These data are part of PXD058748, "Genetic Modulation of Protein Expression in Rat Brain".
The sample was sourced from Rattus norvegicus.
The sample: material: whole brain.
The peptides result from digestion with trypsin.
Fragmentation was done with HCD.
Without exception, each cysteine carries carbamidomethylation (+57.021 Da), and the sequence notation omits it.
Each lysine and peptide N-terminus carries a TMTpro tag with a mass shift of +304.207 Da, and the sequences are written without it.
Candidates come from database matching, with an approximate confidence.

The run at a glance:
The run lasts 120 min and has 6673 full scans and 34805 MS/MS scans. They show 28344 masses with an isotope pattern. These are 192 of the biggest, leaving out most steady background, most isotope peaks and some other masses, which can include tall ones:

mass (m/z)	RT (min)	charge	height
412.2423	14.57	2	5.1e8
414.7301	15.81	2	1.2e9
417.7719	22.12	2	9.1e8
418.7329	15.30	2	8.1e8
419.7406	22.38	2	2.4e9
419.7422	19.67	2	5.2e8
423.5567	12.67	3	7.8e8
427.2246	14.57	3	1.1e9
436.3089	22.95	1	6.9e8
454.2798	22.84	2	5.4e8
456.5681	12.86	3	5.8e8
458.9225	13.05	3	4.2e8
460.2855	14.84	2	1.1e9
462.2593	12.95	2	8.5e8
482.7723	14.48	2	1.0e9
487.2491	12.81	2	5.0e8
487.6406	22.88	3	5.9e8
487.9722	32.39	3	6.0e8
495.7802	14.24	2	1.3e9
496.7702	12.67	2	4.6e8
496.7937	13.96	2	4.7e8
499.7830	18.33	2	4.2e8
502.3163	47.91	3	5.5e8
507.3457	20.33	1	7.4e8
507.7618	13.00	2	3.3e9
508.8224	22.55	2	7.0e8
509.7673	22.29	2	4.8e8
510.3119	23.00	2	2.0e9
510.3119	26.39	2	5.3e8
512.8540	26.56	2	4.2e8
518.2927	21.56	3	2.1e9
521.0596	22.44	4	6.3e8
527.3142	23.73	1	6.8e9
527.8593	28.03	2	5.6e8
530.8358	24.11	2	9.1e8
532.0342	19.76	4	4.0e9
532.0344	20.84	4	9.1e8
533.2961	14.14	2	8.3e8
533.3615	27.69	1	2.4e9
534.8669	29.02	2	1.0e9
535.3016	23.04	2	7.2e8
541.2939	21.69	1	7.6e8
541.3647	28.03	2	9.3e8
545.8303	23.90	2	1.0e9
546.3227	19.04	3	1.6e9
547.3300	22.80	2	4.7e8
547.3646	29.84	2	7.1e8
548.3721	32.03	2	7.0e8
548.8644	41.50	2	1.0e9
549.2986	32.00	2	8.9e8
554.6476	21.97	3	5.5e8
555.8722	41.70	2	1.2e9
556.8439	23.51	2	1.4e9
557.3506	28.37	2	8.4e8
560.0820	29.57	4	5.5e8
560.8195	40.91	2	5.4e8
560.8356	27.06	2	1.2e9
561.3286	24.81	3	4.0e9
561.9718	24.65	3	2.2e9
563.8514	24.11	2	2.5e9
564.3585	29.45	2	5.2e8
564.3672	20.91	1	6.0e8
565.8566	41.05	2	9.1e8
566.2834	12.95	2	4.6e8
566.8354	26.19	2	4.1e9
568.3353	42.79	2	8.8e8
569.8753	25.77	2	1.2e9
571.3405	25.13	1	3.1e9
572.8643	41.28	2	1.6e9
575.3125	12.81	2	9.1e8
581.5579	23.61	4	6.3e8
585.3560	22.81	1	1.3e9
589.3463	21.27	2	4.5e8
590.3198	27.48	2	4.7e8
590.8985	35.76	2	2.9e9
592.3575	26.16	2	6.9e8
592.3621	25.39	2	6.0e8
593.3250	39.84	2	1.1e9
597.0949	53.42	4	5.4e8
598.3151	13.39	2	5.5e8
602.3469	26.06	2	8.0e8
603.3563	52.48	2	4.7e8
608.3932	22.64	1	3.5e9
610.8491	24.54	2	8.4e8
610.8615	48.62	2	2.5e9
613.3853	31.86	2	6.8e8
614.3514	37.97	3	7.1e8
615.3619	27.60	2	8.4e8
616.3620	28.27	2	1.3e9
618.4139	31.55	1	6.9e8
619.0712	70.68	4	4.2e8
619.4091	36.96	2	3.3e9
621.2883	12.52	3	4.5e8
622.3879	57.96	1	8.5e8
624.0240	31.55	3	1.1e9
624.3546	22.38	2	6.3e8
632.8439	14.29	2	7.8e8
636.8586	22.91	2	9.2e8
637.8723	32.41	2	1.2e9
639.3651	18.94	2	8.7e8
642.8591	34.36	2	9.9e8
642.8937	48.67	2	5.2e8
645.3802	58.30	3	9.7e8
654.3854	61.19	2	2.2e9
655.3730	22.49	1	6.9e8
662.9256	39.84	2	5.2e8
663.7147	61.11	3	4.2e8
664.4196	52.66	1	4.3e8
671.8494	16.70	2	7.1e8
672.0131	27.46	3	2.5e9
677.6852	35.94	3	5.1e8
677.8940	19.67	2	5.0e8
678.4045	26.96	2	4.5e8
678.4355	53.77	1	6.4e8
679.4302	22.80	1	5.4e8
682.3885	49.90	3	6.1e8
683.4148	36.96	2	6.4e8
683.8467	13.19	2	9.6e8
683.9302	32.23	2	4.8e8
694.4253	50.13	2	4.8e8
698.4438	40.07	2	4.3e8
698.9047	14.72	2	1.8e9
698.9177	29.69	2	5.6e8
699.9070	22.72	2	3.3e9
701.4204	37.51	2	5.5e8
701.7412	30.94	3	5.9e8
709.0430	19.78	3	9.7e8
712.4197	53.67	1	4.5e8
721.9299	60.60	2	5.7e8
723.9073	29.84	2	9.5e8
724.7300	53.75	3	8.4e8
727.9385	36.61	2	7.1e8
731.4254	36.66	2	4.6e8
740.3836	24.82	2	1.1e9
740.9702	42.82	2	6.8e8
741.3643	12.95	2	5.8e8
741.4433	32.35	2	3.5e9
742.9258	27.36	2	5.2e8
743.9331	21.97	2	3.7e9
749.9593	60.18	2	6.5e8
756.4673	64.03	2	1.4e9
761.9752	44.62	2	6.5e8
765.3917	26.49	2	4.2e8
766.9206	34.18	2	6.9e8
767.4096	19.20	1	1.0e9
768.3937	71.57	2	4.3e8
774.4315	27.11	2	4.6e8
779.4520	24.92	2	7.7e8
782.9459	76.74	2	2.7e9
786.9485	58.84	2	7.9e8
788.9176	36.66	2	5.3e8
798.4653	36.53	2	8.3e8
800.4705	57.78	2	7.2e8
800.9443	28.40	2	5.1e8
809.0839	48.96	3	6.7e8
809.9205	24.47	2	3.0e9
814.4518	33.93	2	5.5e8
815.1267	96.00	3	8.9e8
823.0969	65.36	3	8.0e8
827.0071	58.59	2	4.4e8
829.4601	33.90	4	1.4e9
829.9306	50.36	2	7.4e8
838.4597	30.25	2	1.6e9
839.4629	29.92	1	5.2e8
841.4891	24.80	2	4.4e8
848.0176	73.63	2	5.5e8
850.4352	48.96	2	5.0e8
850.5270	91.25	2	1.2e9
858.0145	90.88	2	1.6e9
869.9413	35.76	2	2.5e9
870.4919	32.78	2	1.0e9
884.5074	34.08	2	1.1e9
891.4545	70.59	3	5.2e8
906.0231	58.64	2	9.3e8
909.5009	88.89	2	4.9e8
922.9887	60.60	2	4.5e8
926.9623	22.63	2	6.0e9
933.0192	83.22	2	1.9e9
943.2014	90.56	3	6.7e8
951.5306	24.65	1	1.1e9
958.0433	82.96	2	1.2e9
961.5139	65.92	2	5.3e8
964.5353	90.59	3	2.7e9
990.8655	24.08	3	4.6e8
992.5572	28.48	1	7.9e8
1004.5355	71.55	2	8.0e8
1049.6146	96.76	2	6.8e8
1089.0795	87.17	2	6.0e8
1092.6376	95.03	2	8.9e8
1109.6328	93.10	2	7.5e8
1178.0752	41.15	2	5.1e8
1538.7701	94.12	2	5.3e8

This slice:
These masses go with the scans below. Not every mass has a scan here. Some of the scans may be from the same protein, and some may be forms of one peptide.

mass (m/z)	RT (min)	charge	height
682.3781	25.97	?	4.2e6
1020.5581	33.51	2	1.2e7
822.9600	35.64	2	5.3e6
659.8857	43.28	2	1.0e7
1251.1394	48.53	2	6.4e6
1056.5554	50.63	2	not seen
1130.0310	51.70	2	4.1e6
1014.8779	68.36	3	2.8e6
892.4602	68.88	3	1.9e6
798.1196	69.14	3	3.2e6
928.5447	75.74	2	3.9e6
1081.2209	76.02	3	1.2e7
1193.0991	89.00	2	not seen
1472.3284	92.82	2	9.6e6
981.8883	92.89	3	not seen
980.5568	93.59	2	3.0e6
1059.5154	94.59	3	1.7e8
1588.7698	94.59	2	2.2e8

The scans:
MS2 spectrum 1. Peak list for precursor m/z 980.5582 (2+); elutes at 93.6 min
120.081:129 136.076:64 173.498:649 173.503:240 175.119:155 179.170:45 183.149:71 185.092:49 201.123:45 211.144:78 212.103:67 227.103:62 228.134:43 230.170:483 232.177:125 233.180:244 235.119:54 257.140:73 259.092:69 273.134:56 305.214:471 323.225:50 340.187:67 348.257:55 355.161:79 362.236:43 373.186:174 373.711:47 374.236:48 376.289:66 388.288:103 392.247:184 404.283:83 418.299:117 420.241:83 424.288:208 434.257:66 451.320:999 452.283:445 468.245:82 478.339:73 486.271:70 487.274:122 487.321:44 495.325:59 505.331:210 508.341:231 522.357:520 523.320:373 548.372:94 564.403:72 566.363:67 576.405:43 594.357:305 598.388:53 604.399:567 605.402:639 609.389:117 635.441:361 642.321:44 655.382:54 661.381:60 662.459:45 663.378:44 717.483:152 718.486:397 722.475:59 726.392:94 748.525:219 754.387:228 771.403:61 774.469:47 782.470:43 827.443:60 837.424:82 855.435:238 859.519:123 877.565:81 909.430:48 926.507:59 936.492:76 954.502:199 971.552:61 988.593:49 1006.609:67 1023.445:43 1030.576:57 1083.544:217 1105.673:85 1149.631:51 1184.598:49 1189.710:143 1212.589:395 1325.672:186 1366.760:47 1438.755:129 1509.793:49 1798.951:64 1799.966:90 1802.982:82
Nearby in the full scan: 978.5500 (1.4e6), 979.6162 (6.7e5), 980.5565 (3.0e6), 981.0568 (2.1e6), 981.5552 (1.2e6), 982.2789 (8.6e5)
Interpretation: FAACTVEEILAK
Confidence: near certain
Also possible: none found
Peak identities: y1 = 451.32, y2 = 522.36, y3 = 635.44, y4 = 748.53, y5 = 877.57, y6 = 1006.61, y7 = 1105.67, y9 = 1366.76, b1 = 452.28, b2 = 523.32, b3 = 594.36, b4 = 754.39, b5 = 855.44, b6 = 954.50, b7 = 1083.54, b8 = 1212.59, b9 = 1325.67, b10 = 1438.76, b11 = 1509.79, y2-NH3 = 505.33, y6-H2O = 988.59, y8-NH3 = 1189.71, b5-H2O = 837.42, b6-H2O = 936.49, a1 = 424.29, a2 = 495.33, a3 = 566.36, a4 = 726.39, a5 = 827.44, a6 = 926.51, a8 = 1184.60, parent-H2O²⁺ = 971.55, internal TV = 201.12, internal EE = 259.09, immonium F = 120.08, whole tag = 305.21

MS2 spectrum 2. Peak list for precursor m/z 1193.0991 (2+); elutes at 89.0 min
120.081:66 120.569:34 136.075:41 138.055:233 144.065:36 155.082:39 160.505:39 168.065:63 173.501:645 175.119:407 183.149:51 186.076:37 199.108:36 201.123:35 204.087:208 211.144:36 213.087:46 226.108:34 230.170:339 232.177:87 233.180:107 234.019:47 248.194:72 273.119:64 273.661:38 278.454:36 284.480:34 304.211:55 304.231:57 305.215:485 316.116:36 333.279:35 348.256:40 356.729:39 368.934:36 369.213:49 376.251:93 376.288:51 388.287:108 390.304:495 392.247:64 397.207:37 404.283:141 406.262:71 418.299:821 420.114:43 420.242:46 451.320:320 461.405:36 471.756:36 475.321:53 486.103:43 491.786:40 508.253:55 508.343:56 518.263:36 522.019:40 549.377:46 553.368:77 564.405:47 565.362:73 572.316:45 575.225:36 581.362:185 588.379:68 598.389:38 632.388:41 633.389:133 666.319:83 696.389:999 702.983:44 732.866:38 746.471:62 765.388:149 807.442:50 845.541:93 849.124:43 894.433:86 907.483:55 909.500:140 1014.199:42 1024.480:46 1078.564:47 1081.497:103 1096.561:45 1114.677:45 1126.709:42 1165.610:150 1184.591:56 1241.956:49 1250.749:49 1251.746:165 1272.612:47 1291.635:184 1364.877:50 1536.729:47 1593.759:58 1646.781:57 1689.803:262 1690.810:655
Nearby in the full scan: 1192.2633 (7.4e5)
Interpretation: IYDPGGSTPLGEEVSAAFDR
Confidence: very likely
Also possible: none found
Peak identities: y1 = 175.12, y4 = 508.25, y6 = 666.32, y7 = 765.39, y8 = 894.43, y17 = 1689.80, b1 = 418.30, b2 = 581.36, b3 = 696.39, b6 = 907.48, y2-NH3 = 273.12, y12-H2O = 1272.61, a1 = 390.30, a2 = 553.37, parent-NH3²⁺ = 1184.59, internal GEE = 316.12, internal TPLG = 369.21, internal PLGE = 397.21, immonium F = 120.08, immonium Y = 136.08, whole tag = 305.22

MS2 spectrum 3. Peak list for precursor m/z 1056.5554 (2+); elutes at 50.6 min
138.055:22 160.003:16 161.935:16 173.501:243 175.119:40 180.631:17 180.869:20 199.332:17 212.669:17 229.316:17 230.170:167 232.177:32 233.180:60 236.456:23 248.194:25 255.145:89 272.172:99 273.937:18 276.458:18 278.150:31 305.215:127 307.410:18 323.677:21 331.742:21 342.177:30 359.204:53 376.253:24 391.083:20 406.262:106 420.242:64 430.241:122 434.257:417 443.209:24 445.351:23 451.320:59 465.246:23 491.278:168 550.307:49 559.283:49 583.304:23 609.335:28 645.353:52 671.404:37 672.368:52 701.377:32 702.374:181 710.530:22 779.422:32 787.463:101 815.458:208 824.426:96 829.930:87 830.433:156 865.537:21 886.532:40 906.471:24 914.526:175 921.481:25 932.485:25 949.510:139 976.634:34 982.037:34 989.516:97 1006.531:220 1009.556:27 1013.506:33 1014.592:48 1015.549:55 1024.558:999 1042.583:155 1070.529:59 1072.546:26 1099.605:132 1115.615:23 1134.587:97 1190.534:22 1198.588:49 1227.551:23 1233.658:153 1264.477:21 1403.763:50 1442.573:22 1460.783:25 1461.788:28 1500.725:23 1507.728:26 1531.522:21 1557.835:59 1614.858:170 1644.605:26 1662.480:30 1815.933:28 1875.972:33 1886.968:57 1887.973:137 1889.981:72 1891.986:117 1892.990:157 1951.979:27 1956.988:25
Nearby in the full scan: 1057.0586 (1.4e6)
Interpretation: EGPGGIVQGPPM(ox)LEASPR
Confidence: near certain
Also possible: none found
Peak identities: y1 = 175.12, y2 = 272.17, y3 = 359.20, y4 = 430.24, y5 = 559.28, y6 = 672.37, y9 = 1013.51, y10 = 1070.53, y11 = 1198.59, b1 = 434.26, b2 = 491.28, b4 = 645.35, b5 = 702.37, b6 = 815.46, b7 = 914.53, b8 = 1042.58, b9 = 1099.61, y2-NH3 = 255.15, y3-NH3 = 342.18, y9-CH4SO = 949.51, y10-CH4SO = 1006.53, y11-CH4SO = 1134.59, y12-CH4SO = 1233.66, y14-CH4SO = 1403.76, y15-CH4SO = 1460.78, y16-CH4SO = 1557.84, y17-CH4SO = 1614.86, a1 = 406.26, a6 = 787.46, a7 = 886.53, a8 = 1014.59, parent-CH4SO²⁺ = 1024.56, whole tag = 305.22, y15-CH4SO iso1 = 1461.79

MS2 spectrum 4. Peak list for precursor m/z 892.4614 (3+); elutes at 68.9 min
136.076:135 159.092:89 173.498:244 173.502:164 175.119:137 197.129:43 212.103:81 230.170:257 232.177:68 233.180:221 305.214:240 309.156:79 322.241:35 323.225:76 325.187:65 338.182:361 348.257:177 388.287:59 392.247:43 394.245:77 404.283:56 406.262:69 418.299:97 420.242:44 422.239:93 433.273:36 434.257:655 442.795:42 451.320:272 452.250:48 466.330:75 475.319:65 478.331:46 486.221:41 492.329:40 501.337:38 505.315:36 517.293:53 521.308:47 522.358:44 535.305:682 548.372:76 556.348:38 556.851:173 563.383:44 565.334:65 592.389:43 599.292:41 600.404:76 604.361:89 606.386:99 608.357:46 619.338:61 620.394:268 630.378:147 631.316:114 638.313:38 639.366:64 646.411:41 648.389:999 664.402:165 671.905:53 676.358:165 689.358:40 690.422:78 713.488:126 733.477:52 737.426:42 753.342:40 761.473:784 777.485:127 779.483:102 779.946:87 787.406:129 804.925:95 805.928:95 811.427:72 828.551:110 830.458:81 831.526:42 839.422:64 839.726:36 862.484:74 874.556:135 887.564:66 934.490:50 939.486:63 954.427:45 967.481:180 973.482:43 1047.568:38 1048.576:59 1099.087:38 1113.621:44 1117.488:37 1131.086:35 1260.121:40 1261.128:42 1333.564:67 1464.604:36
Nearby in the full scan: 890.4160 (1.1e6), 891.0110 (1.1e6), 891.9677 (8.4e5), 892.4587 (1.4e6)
Interpretation: KFVEVMSEYNATQSDYR
Confidence: very likely
Also possible: none found
Peak identities: y1 = 175.12, y2 = 338.18, y8 = 954.43, y9 = 1117.49, y11 = 1333.56, y12 = 1464.60, b2²⁺ = 442.80, b3²⁺ = 492.33, b4²⁺ = 556.85, b5²⁺ = 606.39, b6²⁺ = 671.91, b8²⁺ = 779.95, immonium Y = 136.08, whole tag = 305.21

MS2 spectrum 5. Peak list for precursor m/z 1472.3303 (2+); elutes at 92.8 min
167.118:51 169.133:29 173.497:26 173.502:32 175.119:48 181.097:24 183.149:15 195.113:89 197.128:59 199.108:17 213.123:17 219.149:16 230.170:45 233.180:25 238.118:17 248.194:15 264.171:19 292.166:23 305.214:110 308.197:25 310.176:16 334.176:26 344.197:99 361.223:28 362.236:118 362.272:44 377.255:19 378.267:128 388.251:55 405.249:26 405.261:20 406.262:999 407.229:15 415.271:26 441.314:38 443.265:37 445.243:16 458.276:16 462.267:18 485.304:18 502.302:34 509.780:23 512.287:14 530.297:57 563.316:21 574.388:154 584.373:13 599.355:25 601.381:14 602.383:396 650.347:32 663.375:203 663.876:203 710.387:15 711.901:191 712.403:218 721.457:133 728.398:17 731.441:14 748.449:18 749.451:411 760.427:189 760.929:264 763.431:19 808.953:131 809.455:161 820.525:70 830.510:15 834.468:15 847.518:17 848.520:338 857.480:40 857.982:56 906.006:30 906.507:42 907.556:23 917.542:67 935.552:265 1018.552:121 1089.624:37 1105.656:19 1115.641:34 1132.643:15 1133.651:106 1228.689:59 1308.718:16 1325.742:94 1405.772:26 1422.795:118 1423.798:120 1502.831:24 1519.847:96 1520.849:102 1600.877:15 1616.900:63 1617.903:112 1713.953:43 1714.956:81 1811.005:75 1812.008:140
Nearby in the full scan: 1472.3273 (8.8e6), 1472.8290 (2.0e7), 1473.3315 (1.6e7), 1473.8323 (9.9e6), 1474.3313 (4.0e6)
Interpretation: TPVFVSPTPPPPPPPLPSALSTSSLR
Confidence: near certain
Also possible: none found
Peak identities: y1 = 175.12, y4 = 462.27, y5 = 563.32, y6 = 650.35, y7 = 763.43, y8 = 834.47, y10 = 1018.55, y12 = 1228.69, y13 = 1325.74, y13²⁺ = 663.38, y14 = 1422.80, y14²⁺ = 711.90, y15 = 1519.85, y15²⁺ = 760.43, y16 = 1616.90, y16²⁺ = 808.95, y17 = 1713.95, y17²⁺ = 857.48, y18 = 1811.01, y18²⁺ = 906.01, b1 = 406.26, b3 = 602.38, b4 = 749.45, b5 = 848.52, b6 = 935.55, b8 = 1133.65, y4-NH3 = 445.24, y13-NH3 = 1308.72, y14-NH3 = 1405.77, y15-NH3 = 1502.83, b2-H2O = 485.30, b3-H2O = 584.37, b4-H2O = 731.44, b5-H2O = 830.51, b6-H2O = 917.54, b8-H2O = 1115.64, a1 = 378.27, a3 = 574.39, a4 = 721.46, a5 = 820.53, a6 = 907.56, a8 = 1105.66, internal PP-CO = 167.12, internal PV-CO = 169.13, internal PT-H2O = 181.10, internal PP = 195.11, internal PV = 197.13, internal PT = 199.11, internal PPP = 292.17, internal PPL = 308.20, internal FVS = 334.18, internal PVF = 344.20, internal PPPL = 405.25, internal PVFV = 443.27, internal PPPPL = 502.30, internal PVFVS = 530.30, internal PPPPPL = 599.36, whole tag = 305.21, y13²⁺ iso1 = 663.88, y14²⁺ iso1 = 712.40, y15²⁺ iso1 = 760.93, y16²⁺ iso1 = 809.46, y17²⁺ iso1 = 857.98, y18²⁺ iso1 = 906.51, y14 iso1 = 1423.80, y15 iso1 = 1520.85, y16 iso1 = 1617.90, y17 iso1 = 1714.96, y18 iso1 = 1812.01

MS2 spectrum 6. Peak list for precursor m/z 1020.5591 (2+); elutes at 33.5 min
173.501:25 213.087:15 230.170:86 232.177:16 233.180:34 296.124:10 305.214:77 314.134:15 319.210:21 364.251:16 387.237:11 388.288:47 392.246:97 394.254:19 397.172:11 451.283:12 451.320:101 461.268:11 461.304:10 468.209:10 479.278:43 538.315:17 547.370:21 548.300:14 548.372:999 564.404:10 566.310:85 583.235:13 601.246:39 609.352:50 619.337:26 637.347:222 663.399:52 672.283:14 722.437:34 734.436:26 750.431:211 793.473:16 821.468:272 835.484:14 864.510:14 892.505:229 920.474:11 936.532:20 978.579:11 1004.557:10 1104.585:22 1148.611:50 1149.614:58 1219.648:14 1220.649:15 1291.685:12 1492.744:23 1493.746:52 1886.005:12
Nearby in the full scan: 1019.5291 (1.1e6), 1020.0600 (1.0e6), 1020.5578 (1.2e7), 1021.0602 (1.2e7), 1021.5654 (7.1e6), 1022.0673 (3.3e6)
Interpretation: SSSALAAPDTTADPK
Confidence: near certain
Also possible: none found
Peak identities: y1 = 451.32, y2 = 548.37, y3 = 663.40, y4 = 734.44, y5 = 835.48, y6 = 936.53, y8 = 1148.61, y9 = 1219.65, b1 = 392.25, b2 = 479.28, b3 = 566.31, b4 = 637.35, b5 = 750.43, b6 = 821.47, b7 = 892.51, b9 = 1104.59, b13 = 1492.74, b2-H2O = 461.27, b3-H2O = 548.30, b4-H2O = 619.34, a1 = 364.25, a2 = 451.28, a3 = 538.32, a4 = 609.35, a5 = 722.44, a6 = 793.47, a7 = 864.51, internal PD = 213.09, internal PDT-H2O = 296.12, internal PDT = 314.13, internal PDTTAD = 601.25, whole tag = 305.21, y8 iso1 = 1149.61, y9 iso1 = 1220.65

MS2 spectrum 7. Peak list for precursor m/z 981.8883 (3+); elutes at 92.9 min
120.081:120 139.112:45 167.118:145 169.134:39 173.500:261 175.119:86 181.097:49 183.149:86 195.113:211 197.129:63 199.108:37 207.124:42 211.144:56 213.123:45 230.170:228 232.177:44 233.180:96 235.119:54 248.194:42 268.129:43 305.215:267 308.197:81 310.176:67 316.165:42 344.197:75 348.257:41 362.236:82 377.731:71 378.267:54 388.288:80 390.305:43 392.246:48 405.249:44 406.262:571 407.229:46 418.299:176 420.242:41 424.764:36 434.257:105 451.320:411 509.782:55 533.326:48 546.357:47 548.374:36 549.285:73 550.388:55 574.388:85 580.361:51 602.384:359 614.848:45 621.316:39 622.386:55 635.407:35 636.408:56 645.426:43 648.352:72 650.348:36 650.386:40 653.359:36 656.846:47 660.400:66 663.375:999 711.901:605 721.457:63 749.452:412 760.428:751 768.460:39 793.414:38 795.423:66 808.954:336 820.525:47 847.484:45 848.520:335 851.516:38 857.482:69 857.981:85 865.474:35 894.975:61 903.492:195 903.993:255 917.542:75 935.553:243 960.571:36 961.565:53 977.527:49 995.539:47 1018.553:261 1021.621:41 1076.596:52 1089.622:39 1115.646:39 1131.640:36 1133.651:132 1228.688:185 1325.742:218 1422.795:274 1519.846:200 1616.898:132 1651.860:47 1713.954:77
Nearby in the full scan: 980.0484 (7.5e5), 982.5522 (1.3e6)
Same neutral mass as scan 5, at another charge and at about the same time. The peaks in common include that scan's y14, y14²⁺, y15, y15²⁺, y16, y16²⁺, y17 and y17²⁺.
Interpretation: TPVFVSPTPPPPPPPLPSALSTSSLR
Confidence: near certain
Also possible: none found
Peak identities: y1 = 175.12, y6 = 650.35, y10 = 1018.55, y10²⁺ = 509.78, y11 = 1131.64, y12 = 1228.69, y12²⁺ = 614.85, y13 = 1325.74, y13²⁺ = 663.38, y14 = 1422.80, y14²⁺ = 711.90, y15 = 1519.85, y15²⁺ = 760.43, y16 = 1616.90, y16²⁺ = 808.95, y17 = 1713.95, y17²⁺ = 857.48, b1 = 406.26, b3 = 602.38, b4 = 749.45, b5 = 848.52, b6 = 935.55, b8 = 1133.65, y9-H2O = 903.49, b6-H2O = 917.54, b8-H2O = 1115.65, a1 = 378.27, a3 = 574.39, a4 = 721.46, a5 = 820.53, internal PP-CO = 167.12, internal PV-CO = 169.13, internal PT-H2O = 181.10, internal PL-CO = 183.15, internal PP = 195.11, internal PV = 197.13, internal PT = 199.11, internal PL = 211.14, internal PPL = 308.20, internal PVF = 344.20, internal PPPL = 405.25, immonium F = 120.08, whole tag = 305.22, y17²⁺ iso1 = 857.98

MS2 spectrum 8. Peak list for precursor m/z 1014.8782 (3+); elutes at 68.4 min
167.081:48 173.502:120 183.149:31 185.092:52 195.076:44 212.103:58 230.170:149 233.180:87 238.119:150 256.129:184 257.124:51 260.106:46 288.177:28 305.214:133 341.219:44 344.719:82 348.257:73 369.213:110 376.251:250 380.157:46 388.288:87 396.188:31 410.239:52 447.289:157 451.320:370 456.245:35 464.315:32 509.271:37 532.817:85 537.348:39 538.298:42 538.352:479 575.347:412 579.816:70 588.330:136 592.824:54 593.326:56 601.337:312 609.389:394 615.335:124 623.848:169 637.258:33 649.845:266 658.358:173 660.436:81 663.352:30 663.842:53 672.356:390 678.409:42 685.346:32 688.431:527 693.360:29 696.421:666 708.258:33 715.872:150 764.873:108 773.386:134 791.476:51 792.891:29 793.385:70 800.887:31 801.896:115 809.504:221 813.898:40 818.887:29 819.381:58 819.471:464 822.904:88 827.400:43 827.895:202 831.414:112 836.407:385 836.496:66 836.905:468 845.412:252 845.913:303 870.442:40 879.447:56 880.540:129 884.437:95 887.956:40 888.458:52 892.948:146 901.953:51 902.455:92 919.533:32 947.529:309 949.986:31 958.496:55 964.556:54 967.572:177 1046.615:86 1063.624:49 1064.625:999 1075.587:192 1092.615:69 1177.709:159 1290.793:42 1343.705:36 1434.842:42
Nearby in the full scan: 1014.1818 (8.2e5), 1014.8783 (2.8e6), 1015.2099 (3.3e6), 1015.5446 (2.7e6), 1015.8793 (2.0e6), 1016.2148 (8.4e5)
Interpretation: AAQLMQQM(ox)ANSNGSILPSALSASK
Confidence: near certain
Also possible: none found
Peak identities: y1 = 451.32, y2 = 538.35, y3 = 609.39, y4 = 696.42, y5 = 809.50, y6 = 880.54, y7 = 967.57, y8 = 1064.63, y8²⁺ = 532.82, y9 = 1177.71, y10 = 1290.79, y12 = 1434.84, b1 = 376.25, b2 = 447.29, b3 = 575.35, b4 = 688.43, b5 = 819.47, b6 = 947.53, b7 = 1075.59, y4-H2O = 678.41, y8-H2O = 1046.62, b10-CH4SO = 1343.71, a1 = 348.26, a4 = 660.44, a5 = 791.48, a6 = 919.53, internal PS-H2O = 167.08, internal PS = 185.09, internal PSA-H2O = 238.12, internal PSA = 256.13, internal QQ = 257.12, internal MQ = 260.11, internal LPSA = 369.21, internal PSALS = 456.25, whole tag = 305.21

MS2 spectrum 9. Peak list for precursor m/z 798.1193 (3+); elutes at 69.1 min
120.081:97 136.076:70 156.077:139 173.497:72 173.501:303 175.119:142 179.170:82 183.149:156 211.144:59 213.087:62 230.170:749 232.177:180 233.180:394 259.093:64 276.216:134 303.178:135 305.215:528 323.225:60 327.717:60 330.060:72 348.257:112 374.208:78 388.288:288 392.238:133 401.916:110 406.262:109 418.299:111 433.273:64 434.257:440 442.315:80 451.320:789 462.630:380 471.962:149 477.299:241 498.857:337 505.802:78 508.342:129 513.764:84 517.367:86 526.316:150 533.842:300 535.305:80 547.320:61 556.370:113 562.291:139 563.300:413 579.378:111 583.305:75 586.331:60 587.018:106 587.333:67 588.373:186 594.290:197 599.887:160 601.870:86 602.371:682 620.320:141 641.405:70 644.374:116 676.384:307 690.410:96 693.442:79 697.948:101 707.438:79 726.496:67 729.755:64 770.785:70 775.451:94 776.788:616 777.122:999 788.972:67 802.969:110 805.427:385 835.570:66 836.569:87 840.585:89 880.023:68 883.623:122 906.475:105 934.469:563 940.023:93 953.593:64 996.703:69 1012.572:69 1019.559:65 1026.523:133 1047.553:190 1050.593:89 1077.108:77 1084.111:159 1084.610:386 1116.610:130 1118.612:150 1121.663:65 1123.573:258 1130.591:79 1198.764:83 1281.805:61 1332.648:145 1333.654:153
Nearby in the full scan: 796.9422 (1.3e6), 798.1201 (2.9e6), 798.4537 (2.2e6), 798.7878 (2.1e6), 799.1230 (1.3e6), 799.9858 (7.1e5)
Interpretation: EELEELM(ox)SDIKK
Confidence: near certain
Also possible: none found
Peak identities: y1 = 451.32, y2 = 883.62, y2²⁺ = 442.32, y3 = 996.70, y3²⁺ = 498.86, y4²⁺ = 556.37, y5 = 1198.76, y5²⁺ = 599.89, b1 = 434.26, b2 = 563.30, b3 = 676.38, b4 = 805.43, b5 = 934.47, b6 = 1047.55, y6-CH4SO = 1281.81, b7-CH4SO = 1130.59, b9-CH4SO = 1332.65, a1 = 406.26, a2 = 535.31, a5 = 906.48, a6 = 1019.56, parent-CH4SO³⁺ = 776.79, whole tag = 305.22, parent-CH4SO³⁺ iso1 = 777.12, b9-CH4SO iso1 = 1333.65

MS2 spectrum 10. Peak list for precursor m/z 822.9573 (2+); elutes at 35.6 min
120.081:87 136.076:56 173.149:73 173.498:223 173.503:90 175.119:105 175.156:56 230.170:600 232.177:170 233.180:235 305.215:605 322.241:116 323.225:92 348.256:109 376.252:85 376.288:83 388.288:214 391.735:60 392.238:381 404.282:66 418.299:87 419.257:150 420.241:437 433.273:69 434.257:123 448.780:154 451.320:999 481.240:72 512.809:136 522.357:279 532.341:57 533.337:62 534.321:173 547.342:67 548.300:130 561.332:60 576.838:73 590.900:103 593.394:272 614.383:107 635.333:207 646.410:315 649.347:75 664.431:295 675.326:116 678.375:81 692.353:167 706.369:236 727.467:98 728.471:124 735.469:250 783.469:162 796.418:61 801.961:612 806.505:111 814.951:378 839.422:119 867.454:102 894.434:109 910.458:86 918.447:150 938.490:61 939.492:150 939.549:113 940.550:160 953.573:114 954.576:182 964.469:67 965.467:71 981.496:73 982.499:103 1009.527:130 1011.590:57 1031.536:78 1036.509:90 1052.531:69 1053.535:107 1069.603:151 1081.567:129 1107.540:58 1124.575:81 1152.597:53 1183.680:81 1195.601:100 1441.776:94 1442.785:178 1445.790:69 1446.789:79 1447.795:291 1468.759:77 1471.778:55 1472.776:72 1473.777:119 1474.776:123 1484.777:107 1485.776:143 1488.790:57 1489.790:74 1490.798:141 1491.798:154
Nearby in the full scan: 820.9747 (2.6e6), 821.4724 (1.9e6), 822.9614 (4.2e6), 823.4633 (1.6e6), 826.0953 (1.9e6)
Interpretation: NESAPDLYK
Confidence: near certain
Also possible: none found
Peak identities: y1 = 451.32, y2 = 614.38, y3 = 727.47, y5 = 939.55, b1 = 419.26, b2 = 548.30, b3 = 635.33, b4 = 706.37, b6 = 918.45, b7 = 1031.54, a4 = 678.38, immonium Y = 136.08, whole tag = 305.22

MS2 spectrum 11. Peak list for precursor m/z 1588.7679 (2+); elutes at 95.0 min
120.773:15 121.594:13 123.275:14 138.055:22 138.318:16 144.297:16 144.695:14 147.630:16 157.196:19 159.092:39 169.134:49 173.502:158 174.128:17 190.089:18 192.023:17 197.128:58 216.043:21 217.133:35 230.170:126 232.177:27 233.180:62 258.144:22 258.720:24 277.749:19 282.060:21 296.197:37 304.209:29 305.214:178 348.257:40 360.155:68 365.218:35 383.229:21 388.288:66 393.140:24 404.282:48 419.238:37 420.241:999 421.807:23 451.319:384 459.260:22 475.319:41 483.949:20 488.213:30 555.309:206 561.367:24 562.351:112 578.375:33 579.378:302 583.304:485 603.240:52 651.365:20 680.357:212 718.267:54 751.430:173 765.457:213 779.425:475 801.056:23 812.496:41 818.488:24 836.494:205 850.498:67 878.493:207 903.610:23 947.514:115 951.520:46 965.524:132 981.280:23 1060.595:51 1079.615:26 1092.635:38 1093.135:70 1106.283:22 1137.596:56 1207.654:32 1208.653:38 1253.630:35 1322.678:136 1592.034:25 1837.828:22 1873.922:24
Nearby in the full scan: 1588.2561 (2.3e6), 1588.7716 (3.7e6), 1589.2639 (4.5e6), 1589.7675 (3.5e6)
Interpretation: DYPVVSIEDPFDQDDWDAWQK
Confidence: near certain
Also possible: none found
Peak identities: y1 = 451.32, y2 = 579.38, y3 = 765.46, y4 = 836.49, y5 = 951.52, y6 = 1137.60, b1 = 420.24, b2 = 583.30, b3 = 680.36, b4 = 779.43, b5 = 878.49, b6 = 965.52, b8 = 1207.65, b9 = 1322.68, y2-H2O = 561.37, y2-NH3 = 562.35, y4-H2O = 818.49, y12-NH3 = 1837.83, b6-H2O = 947.51, b7-H2O = 1060.60, a2 = 555.31, a4 = 751.43, a5 = 850.50, internal PV-CO = 169.13, internal PV = 197.13, internal PVV = 296.20, internal DPF = 360.16, internal PVVS = 383.23, internal YPVV = 459.26, internal PFDQ = 488.21, internal PFDQD = 603.24, internal PFDQDD = 718.27, immonium W = 159.09, whole tag = 305.21, b8 iso1 = 1208.65

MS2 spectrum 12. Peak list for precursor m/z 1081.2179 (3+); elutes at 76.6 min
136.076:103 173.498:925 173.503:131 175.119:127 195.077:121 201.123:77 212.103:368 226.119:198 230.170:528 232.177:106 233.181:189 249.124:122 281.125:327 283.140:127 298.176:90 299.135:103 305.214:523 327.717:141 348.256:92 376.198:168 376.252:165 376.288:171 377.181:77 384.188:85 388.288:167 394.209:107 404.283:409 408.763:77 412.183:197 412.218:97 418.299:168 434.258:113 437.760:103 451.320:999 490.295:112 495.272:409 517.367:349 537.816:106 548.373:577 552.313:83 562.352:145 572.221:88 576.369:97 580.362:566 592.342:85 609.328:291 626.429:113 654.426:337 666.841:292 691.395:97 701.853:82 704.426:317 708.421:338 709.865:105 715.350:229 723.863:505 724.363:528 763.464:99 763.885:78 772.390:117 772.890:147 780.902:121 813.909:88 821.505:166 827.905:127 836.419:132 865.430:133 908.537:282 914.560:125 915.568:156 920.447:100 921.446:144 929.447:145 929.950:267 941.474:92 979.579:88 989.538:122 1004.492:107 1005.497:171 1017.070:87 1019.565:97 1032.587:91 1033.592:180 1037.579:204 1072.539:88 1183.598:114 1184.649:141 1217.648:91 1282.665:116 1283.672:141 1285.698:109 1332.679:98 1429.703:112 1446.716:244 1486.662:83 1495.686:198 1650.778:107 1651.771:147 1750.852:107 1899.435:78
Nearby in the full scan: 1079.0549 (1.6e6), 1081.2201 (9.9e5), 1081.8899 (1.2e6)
Interpretation: VLHYGDLDDNPQGEVTFESLQEK
Confidence: near certain
Also possible: none found
Peak identities: y1 = 451.32, y2 = 580.36, y3 = 708.42, y4 = 821.51, y5 = 908.54, y6 = 1037.58, y7 = 1184.65, y8 = 1285.70, b1 = 404.28, b2 = 517.37, b3 = 654.43, b3²⁺ = 327.72, b5²⁺ = 437.76, b6 = 989.54, b6²⁺ = 495.27, b8 = 1217.65, b8²⁺ = 609.33, b9 = 1332.68, b9²⁺ = 666.84, b10 = 1446.72, b10²⁺ = 723.86, b11²⁺ = 772.39, b12²⁺ = 836.42, b14²⁺ = 929.45, y2-H2O = 562.35, y3-NH3 = 691.40, y6-H2O = 1019.57, y15-NH3²⁺ = 1004.49, b10-NH3 = 1429.70, b10-NH3²⁺ = 715.35, b12-NH3²⁺ = 827.91, b14-H2O²⁺ = 920.45, a1 = 376.29, a3 = 626.43, internal VT = 201.12, internal NP = 212.10, internal PQ = 226.12, internal TF = 249.12, internal PQG = 283.14, internal PQGE = 412.18, immonium Y = 136.08, whole tag = 305.21, b10²⁺ iso1 = 724.36, b11²⁺ iso1 = 772.89, b14²⁺ iso1 = 929.95

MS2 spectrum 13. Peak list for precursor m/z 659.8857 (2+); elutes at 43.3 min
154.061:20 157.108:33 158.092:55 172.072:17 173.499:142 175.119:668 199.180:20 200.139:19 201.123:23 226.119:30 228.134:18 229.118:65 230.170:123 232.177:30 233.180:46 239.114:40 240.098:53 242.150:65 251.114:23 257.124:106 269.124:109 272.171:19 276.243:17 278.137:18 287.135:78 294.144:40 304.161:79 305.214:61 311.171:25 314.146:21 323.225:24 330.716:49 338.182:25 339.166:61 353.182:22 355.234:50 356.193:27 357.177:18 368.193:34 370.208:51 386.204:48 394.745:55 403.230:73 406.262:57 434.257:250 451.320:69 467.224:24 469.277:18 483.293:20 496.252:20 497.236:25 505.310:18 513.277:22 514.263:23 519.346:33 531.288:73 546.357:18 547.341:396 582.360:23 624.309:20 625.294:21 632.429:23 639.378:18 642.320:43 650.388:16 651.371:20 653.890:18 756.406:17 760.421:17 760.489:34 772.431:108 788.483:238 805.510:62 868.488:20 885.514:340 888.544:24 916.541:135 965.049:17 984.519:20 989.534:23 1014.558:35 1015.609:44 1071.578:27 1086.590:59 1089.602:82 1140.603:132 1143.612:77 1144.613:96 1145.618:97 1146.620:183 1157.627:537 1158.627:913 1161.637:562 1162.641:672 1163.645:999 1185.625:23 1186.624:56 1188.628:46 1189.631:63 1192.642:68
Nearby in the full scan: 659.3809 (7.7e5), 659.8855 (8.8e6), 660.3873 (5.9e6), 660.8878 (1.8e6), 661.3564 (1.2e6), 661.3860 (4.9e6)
Interpretation: ELLQQVER
Confidence: near certain
Also possible: none found
Peak identities: y1 = 175.12, y2 = 304.16, y3 = 403.23, y4 = 531.29, y6 = 772.43, y7 = 885.51, b1 = 434.26, b2 = 547.34, b4 = 788.48, b5 = 916.54, b6 = 1015.61, y1-H2O = 157.11, y1-NH3 = 158.09, y2-NH3 = 287.14, y3-NH3 = 386.20, y4-H2O = 513.28, y4-NH3 = 514.26, y5-NH3 = 642.32, y7-NH3 = 868.49, a1 = 406.26, a2 = 519.35, a3 = 632.43, a4 = 760.49, a5 = 888.54, parent-NH3²⁺ = 651.37, internal QVE-H2O = 339.17, internal LLQ = 355.23, internal QQV = 356.19, internal QVE = 357.18, internal LQQ = 370.21, internal LQQV = 469.28, internal LLQQ = 483.29, whole tag = 305.21

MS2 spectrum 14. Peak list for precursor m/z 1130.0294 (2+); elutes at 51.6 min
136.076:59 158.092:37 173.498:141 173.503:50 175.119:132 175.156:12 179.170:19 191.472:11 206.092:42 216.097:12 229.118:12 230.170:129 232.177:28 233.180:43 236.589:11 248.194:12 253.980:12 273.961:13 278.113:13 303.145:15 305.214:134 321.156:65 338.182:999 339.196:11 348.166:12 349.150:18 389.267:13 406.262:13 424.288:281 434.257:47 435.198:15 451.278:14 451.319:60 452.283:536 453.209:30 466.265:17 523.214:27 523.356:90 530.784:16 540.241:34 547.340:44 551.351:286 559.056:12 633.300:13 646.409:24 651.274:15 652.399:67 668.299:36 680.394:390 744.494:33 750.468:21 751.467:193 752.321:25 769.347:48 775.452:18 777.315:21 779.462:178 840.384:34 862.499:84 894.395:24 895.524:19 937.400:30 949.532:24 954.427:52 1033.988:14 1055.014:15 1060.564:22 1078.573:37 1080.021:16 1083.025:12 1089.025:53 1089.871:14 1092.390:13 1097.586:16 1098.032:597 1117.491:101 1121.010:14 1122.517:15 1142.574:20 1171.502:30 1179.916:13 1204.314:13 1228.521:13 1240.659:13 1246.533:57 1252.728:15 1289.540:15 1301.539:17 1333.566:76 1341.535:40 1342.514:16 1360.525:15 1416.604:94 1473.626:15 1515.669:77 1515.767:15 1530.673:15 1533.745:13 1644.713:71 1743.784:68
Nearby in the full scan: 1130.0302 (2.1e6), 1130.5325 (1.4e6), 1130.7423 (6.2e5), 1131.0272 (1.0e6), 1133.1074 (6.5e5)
Compared with scan 4, the neutral mass is about 416.32 Da lighter. The peaks in common include scan 4's y1, y2, y8, y9 and y11.
Interpretation: FVEVM(ox)SEYNATQSDYR
Confidence: near certain
Also possible: none found
Peak identities: y1 = 175.12, y2 = 338.18, y3 = 453.21, y4 = 540.24, y5 = 668.30, y6 = 769.35, y7 = 840.38, y8 = 954.43, y9 = 1117.49, y10 = 1246.53, y11 = 1333.57, b1 = 452.28, b2 = 551.35, b3 = 680.39, b4 = 779.46, b7 = 1142.57, y1-NH3 = 158.09, y2-NH3 = 321.16, y3-H2O = 435.20, y4-NH3 = 523.21, y5-NH3 = 651.27, y6-NH3 = 752.32, y8-NH3 = 937.40, y10-H2O = 1228.52, y12-CH4SO = 1416.60, y13-CH4SO = 1515.67, y14-CH4SO = 1644.71, y15-CH4SO = 1743.78, b5-CH4SO = 862.50, b6-CH4SO = 949.53, b7-CH4SO = 1078.57, a1 = 424.29, a2 = 523.36, a3 = 652.40, a4 = 751.47, parent-CH4SO²⁺ = 1098.03, internal QS = 216.10, internal VE = 229.12, internal YN = 278.11, internal YNA = 349.15, immonium Y = 136.08, whole tag = 305.21

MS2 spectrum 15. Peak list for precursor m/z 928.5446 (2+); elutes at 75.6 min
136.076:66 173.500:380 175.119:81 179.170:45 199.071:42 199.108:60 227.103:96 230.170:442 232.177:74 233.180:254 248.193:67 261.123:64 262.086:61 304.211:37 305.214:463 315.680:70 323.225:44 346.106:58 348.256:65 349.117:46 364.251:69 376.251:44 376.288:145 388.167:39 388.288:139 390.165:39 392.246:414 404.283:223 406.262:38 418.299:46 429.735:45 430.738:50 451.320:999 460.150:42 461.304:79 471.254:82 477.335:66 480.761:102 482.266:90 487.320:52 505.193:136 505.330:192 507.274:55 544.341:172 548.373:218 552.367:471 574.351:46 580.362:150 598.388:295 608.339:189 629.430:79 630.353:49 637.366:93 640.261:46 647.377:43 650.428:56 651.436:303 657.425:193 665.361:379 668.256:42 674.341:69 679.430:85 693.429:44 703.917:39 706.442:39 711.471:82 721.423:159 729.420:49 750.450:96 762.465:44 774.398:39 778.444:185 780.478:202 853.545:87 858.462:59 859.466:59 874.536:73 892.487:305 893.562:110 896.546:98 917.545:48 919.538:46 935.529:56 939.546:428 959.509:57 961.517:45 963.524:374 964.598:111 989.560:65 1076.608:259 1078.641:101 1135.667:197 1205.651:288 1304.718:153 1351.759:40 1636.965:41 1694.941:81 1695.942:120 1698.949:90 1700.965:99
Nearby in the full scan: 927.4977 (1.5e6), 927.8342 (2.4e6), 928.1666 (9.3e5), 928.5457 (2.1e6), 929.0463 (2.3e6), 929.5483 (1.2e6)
Interpretation: SLCLNALEVTK
Confidence: near certain
Also possible: none found
Peak identities: y1 = 451.32, y2 = 552.37, y3 = 651.44, y4 = 780.48, y5 = 893.56, y6 = 964.60, y7 = 1078.64, y9 = 1351.76, b1 = 392.25, b2 = 505.33, b3 = 665.36, b4 = 778.44, b5 = 892.49, b6 = 963.52, b7 = 1076.61, b8 = 1205.65, b9 = 1304.72, y4-H2O = 762.47, b2-H2O = 487.32, a1 = 364.25, a2 = 477.34, a3 = 637.37, a4 = 750.45, a6 = 935.53, parent-H2O²⁺ = 919.54, internal CLN = 388.17, whole tag = 305.21

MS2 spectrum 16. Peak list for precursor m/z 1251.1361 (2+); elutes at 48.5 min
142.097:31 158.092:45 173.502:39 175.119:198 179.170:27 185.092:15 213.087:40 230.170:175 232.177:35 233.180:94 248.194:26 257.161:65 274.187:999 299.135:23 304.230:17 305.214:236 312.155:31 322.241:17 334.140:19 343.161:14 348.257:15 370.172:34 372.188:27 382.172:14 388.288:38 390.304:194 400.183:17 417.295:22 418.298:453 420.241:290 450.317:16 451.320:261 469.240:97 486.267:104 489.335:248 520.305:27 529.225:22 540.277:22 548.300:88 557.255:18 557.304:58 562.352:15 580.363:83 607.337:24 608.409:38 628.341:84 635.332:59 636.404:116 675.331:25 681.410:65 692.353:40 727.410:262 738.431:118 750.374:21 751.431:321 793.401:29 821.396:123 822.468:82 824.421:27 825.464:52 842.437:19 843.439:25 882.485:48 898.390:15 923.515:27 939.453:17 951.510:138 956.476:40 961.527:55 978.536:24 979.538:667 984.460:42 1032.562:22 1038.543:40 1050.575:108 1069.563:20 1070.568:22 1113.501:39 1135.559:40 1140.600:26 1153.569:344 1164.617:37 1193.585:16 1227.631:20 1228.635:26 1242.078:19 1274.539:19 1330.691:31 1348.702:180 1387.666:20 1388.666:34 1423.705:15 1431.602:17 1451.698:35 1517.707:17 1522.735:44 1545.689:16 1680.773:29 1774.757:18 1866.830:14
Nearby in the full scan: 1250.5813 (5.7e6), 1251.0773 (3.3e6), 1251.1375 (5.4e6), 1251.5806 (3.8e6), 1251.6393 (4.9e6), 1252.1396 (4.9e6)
Interpretation: IAFDAESDPSNAPGSGTEK
Confidence: near certain
Also possible: none found
Peak identities: y1 = 451.32, y2 = 580.36, y3 = 681.41, y4 = 738.43, y5 = 825.46, y6 = 882.49, y7 = 979.54, y8 = 1050.58, y9 = 1164.62, y11 = 1348.70, b1 = 418.30, b2 = 489.34, b3 = 636.40, b4 = 751.43, b5 = 822.47, b6 = 951.51, b7 = 1038.54, b8 = 1153.57, b11 = 1451.70, b12 = 1522.74, y2-H2O = 562.35, y7-H2O = 961.53, y8-H2O = 1032.56, y11-H2O = 1330.69, b8-H2O = 1135.56, a1 = 390.30, a3 = 608.41, a6 = 923.52, a11 = 1423.71, internal PS = 185.09, internal DP = 213.09, internal PSN = 299.14, internal AFD = 334.14, internal PSNA = 370.17, internal PGSGT = 400.18, internal PGSGTE = 529.23, whole tag = 305.21
Probable second peptide in the scan: DQSGEYECSALNDVAAPDVR (2+), giving y1 = 175.12, y2 = 274.19, y4 = 486.27, b2 = 548.30, y5 = 557.30, y6 = 628.34, b3 = 635.33, b4 = 692.35, y7 = 727.41, b5 = 821.40, y8 = 842.44, y9 = 956.48, b6 = 984.46, y10 = 1069.56, b7 = 1113.50, y11 = 1140.60, y12 = 1227.63, y13 = 1387.67, b10 = 1431.60

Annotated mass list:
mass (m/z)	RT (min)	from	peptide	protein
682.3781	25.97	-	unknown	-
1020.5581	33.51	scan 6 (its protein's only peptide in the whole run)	SSSALAAPDTTADPK	Arid1b (rests on one peptide)
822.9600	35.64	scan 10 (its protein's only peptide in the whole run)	NESAPDLYK	Usp11 (rests on one peptide)
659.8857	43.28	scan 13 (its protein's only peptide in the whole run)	ELLQQVER	Ciao3 (rests on one peptide)
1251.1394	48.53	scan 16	IAFDAESDPSNAPGSGTEK	Elmo2
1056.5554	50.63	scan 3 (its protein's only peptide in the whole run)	EGPGGIVQGPPM(ox)LEASPR	Cdc42ep4 (rests on one peptide)
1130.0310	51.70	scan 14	FVEVM(ox)SEYNATQSDYR	Stx1a
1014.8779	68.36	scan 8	AAQLMQQM(ox)ANSNGSILPSALSASK	Baiap2
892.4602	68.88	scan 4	KFVEVMSEYNATQSDYR	Stx1a
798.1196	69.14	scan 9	EELEELM(ox)SDIKK	Stx1a
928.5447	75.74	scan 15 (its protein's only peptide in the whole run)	SLCLNALEVTK	Anapc1 (rests on one peptide)
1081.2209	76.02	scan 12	VLHYGDLDDNPQGEVTFESLQEK	Elmo2
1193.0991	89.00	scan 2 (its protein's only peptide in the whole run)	IYDPGGSTPLGEEVSAAFDR	Tnip1 (rests on one peptide)
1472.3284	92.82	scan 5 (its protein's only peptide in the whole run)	TPVFVSPTPPPPPPPLPSALSTSSLR	Wasf1 (rests on one peptide)
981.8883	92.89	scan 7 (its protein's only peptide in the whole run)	TPVFVSPTPPPPPPPLPSALSTSSLR	Wasf1 (rests on one peptide)
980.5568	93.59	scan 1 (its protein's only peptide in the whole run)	FAACTVEEILAK	Tnks1bp1 (rests on one peptide)
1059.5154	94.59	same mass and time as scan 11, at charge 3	DYPVVSIEDPFDQDDWDAWQK	Eno1
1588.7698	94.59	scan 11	DYPVVSIEDPFDQDDWDAWQK	Eno1

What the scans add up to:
- Scans 4, 9 and 14: 3 peptides of Syntaxin-1A (Stx1a, P32851). These scans cover residues 73-84 and 126-142 of its 288 residues.
- Scans 12 and 16: 2 peptides of Engulfment and cell motility 2 (Elmo2, A0A8I6G6K9). These scans cover residues 336-354 and 592-614 of its 734 residues.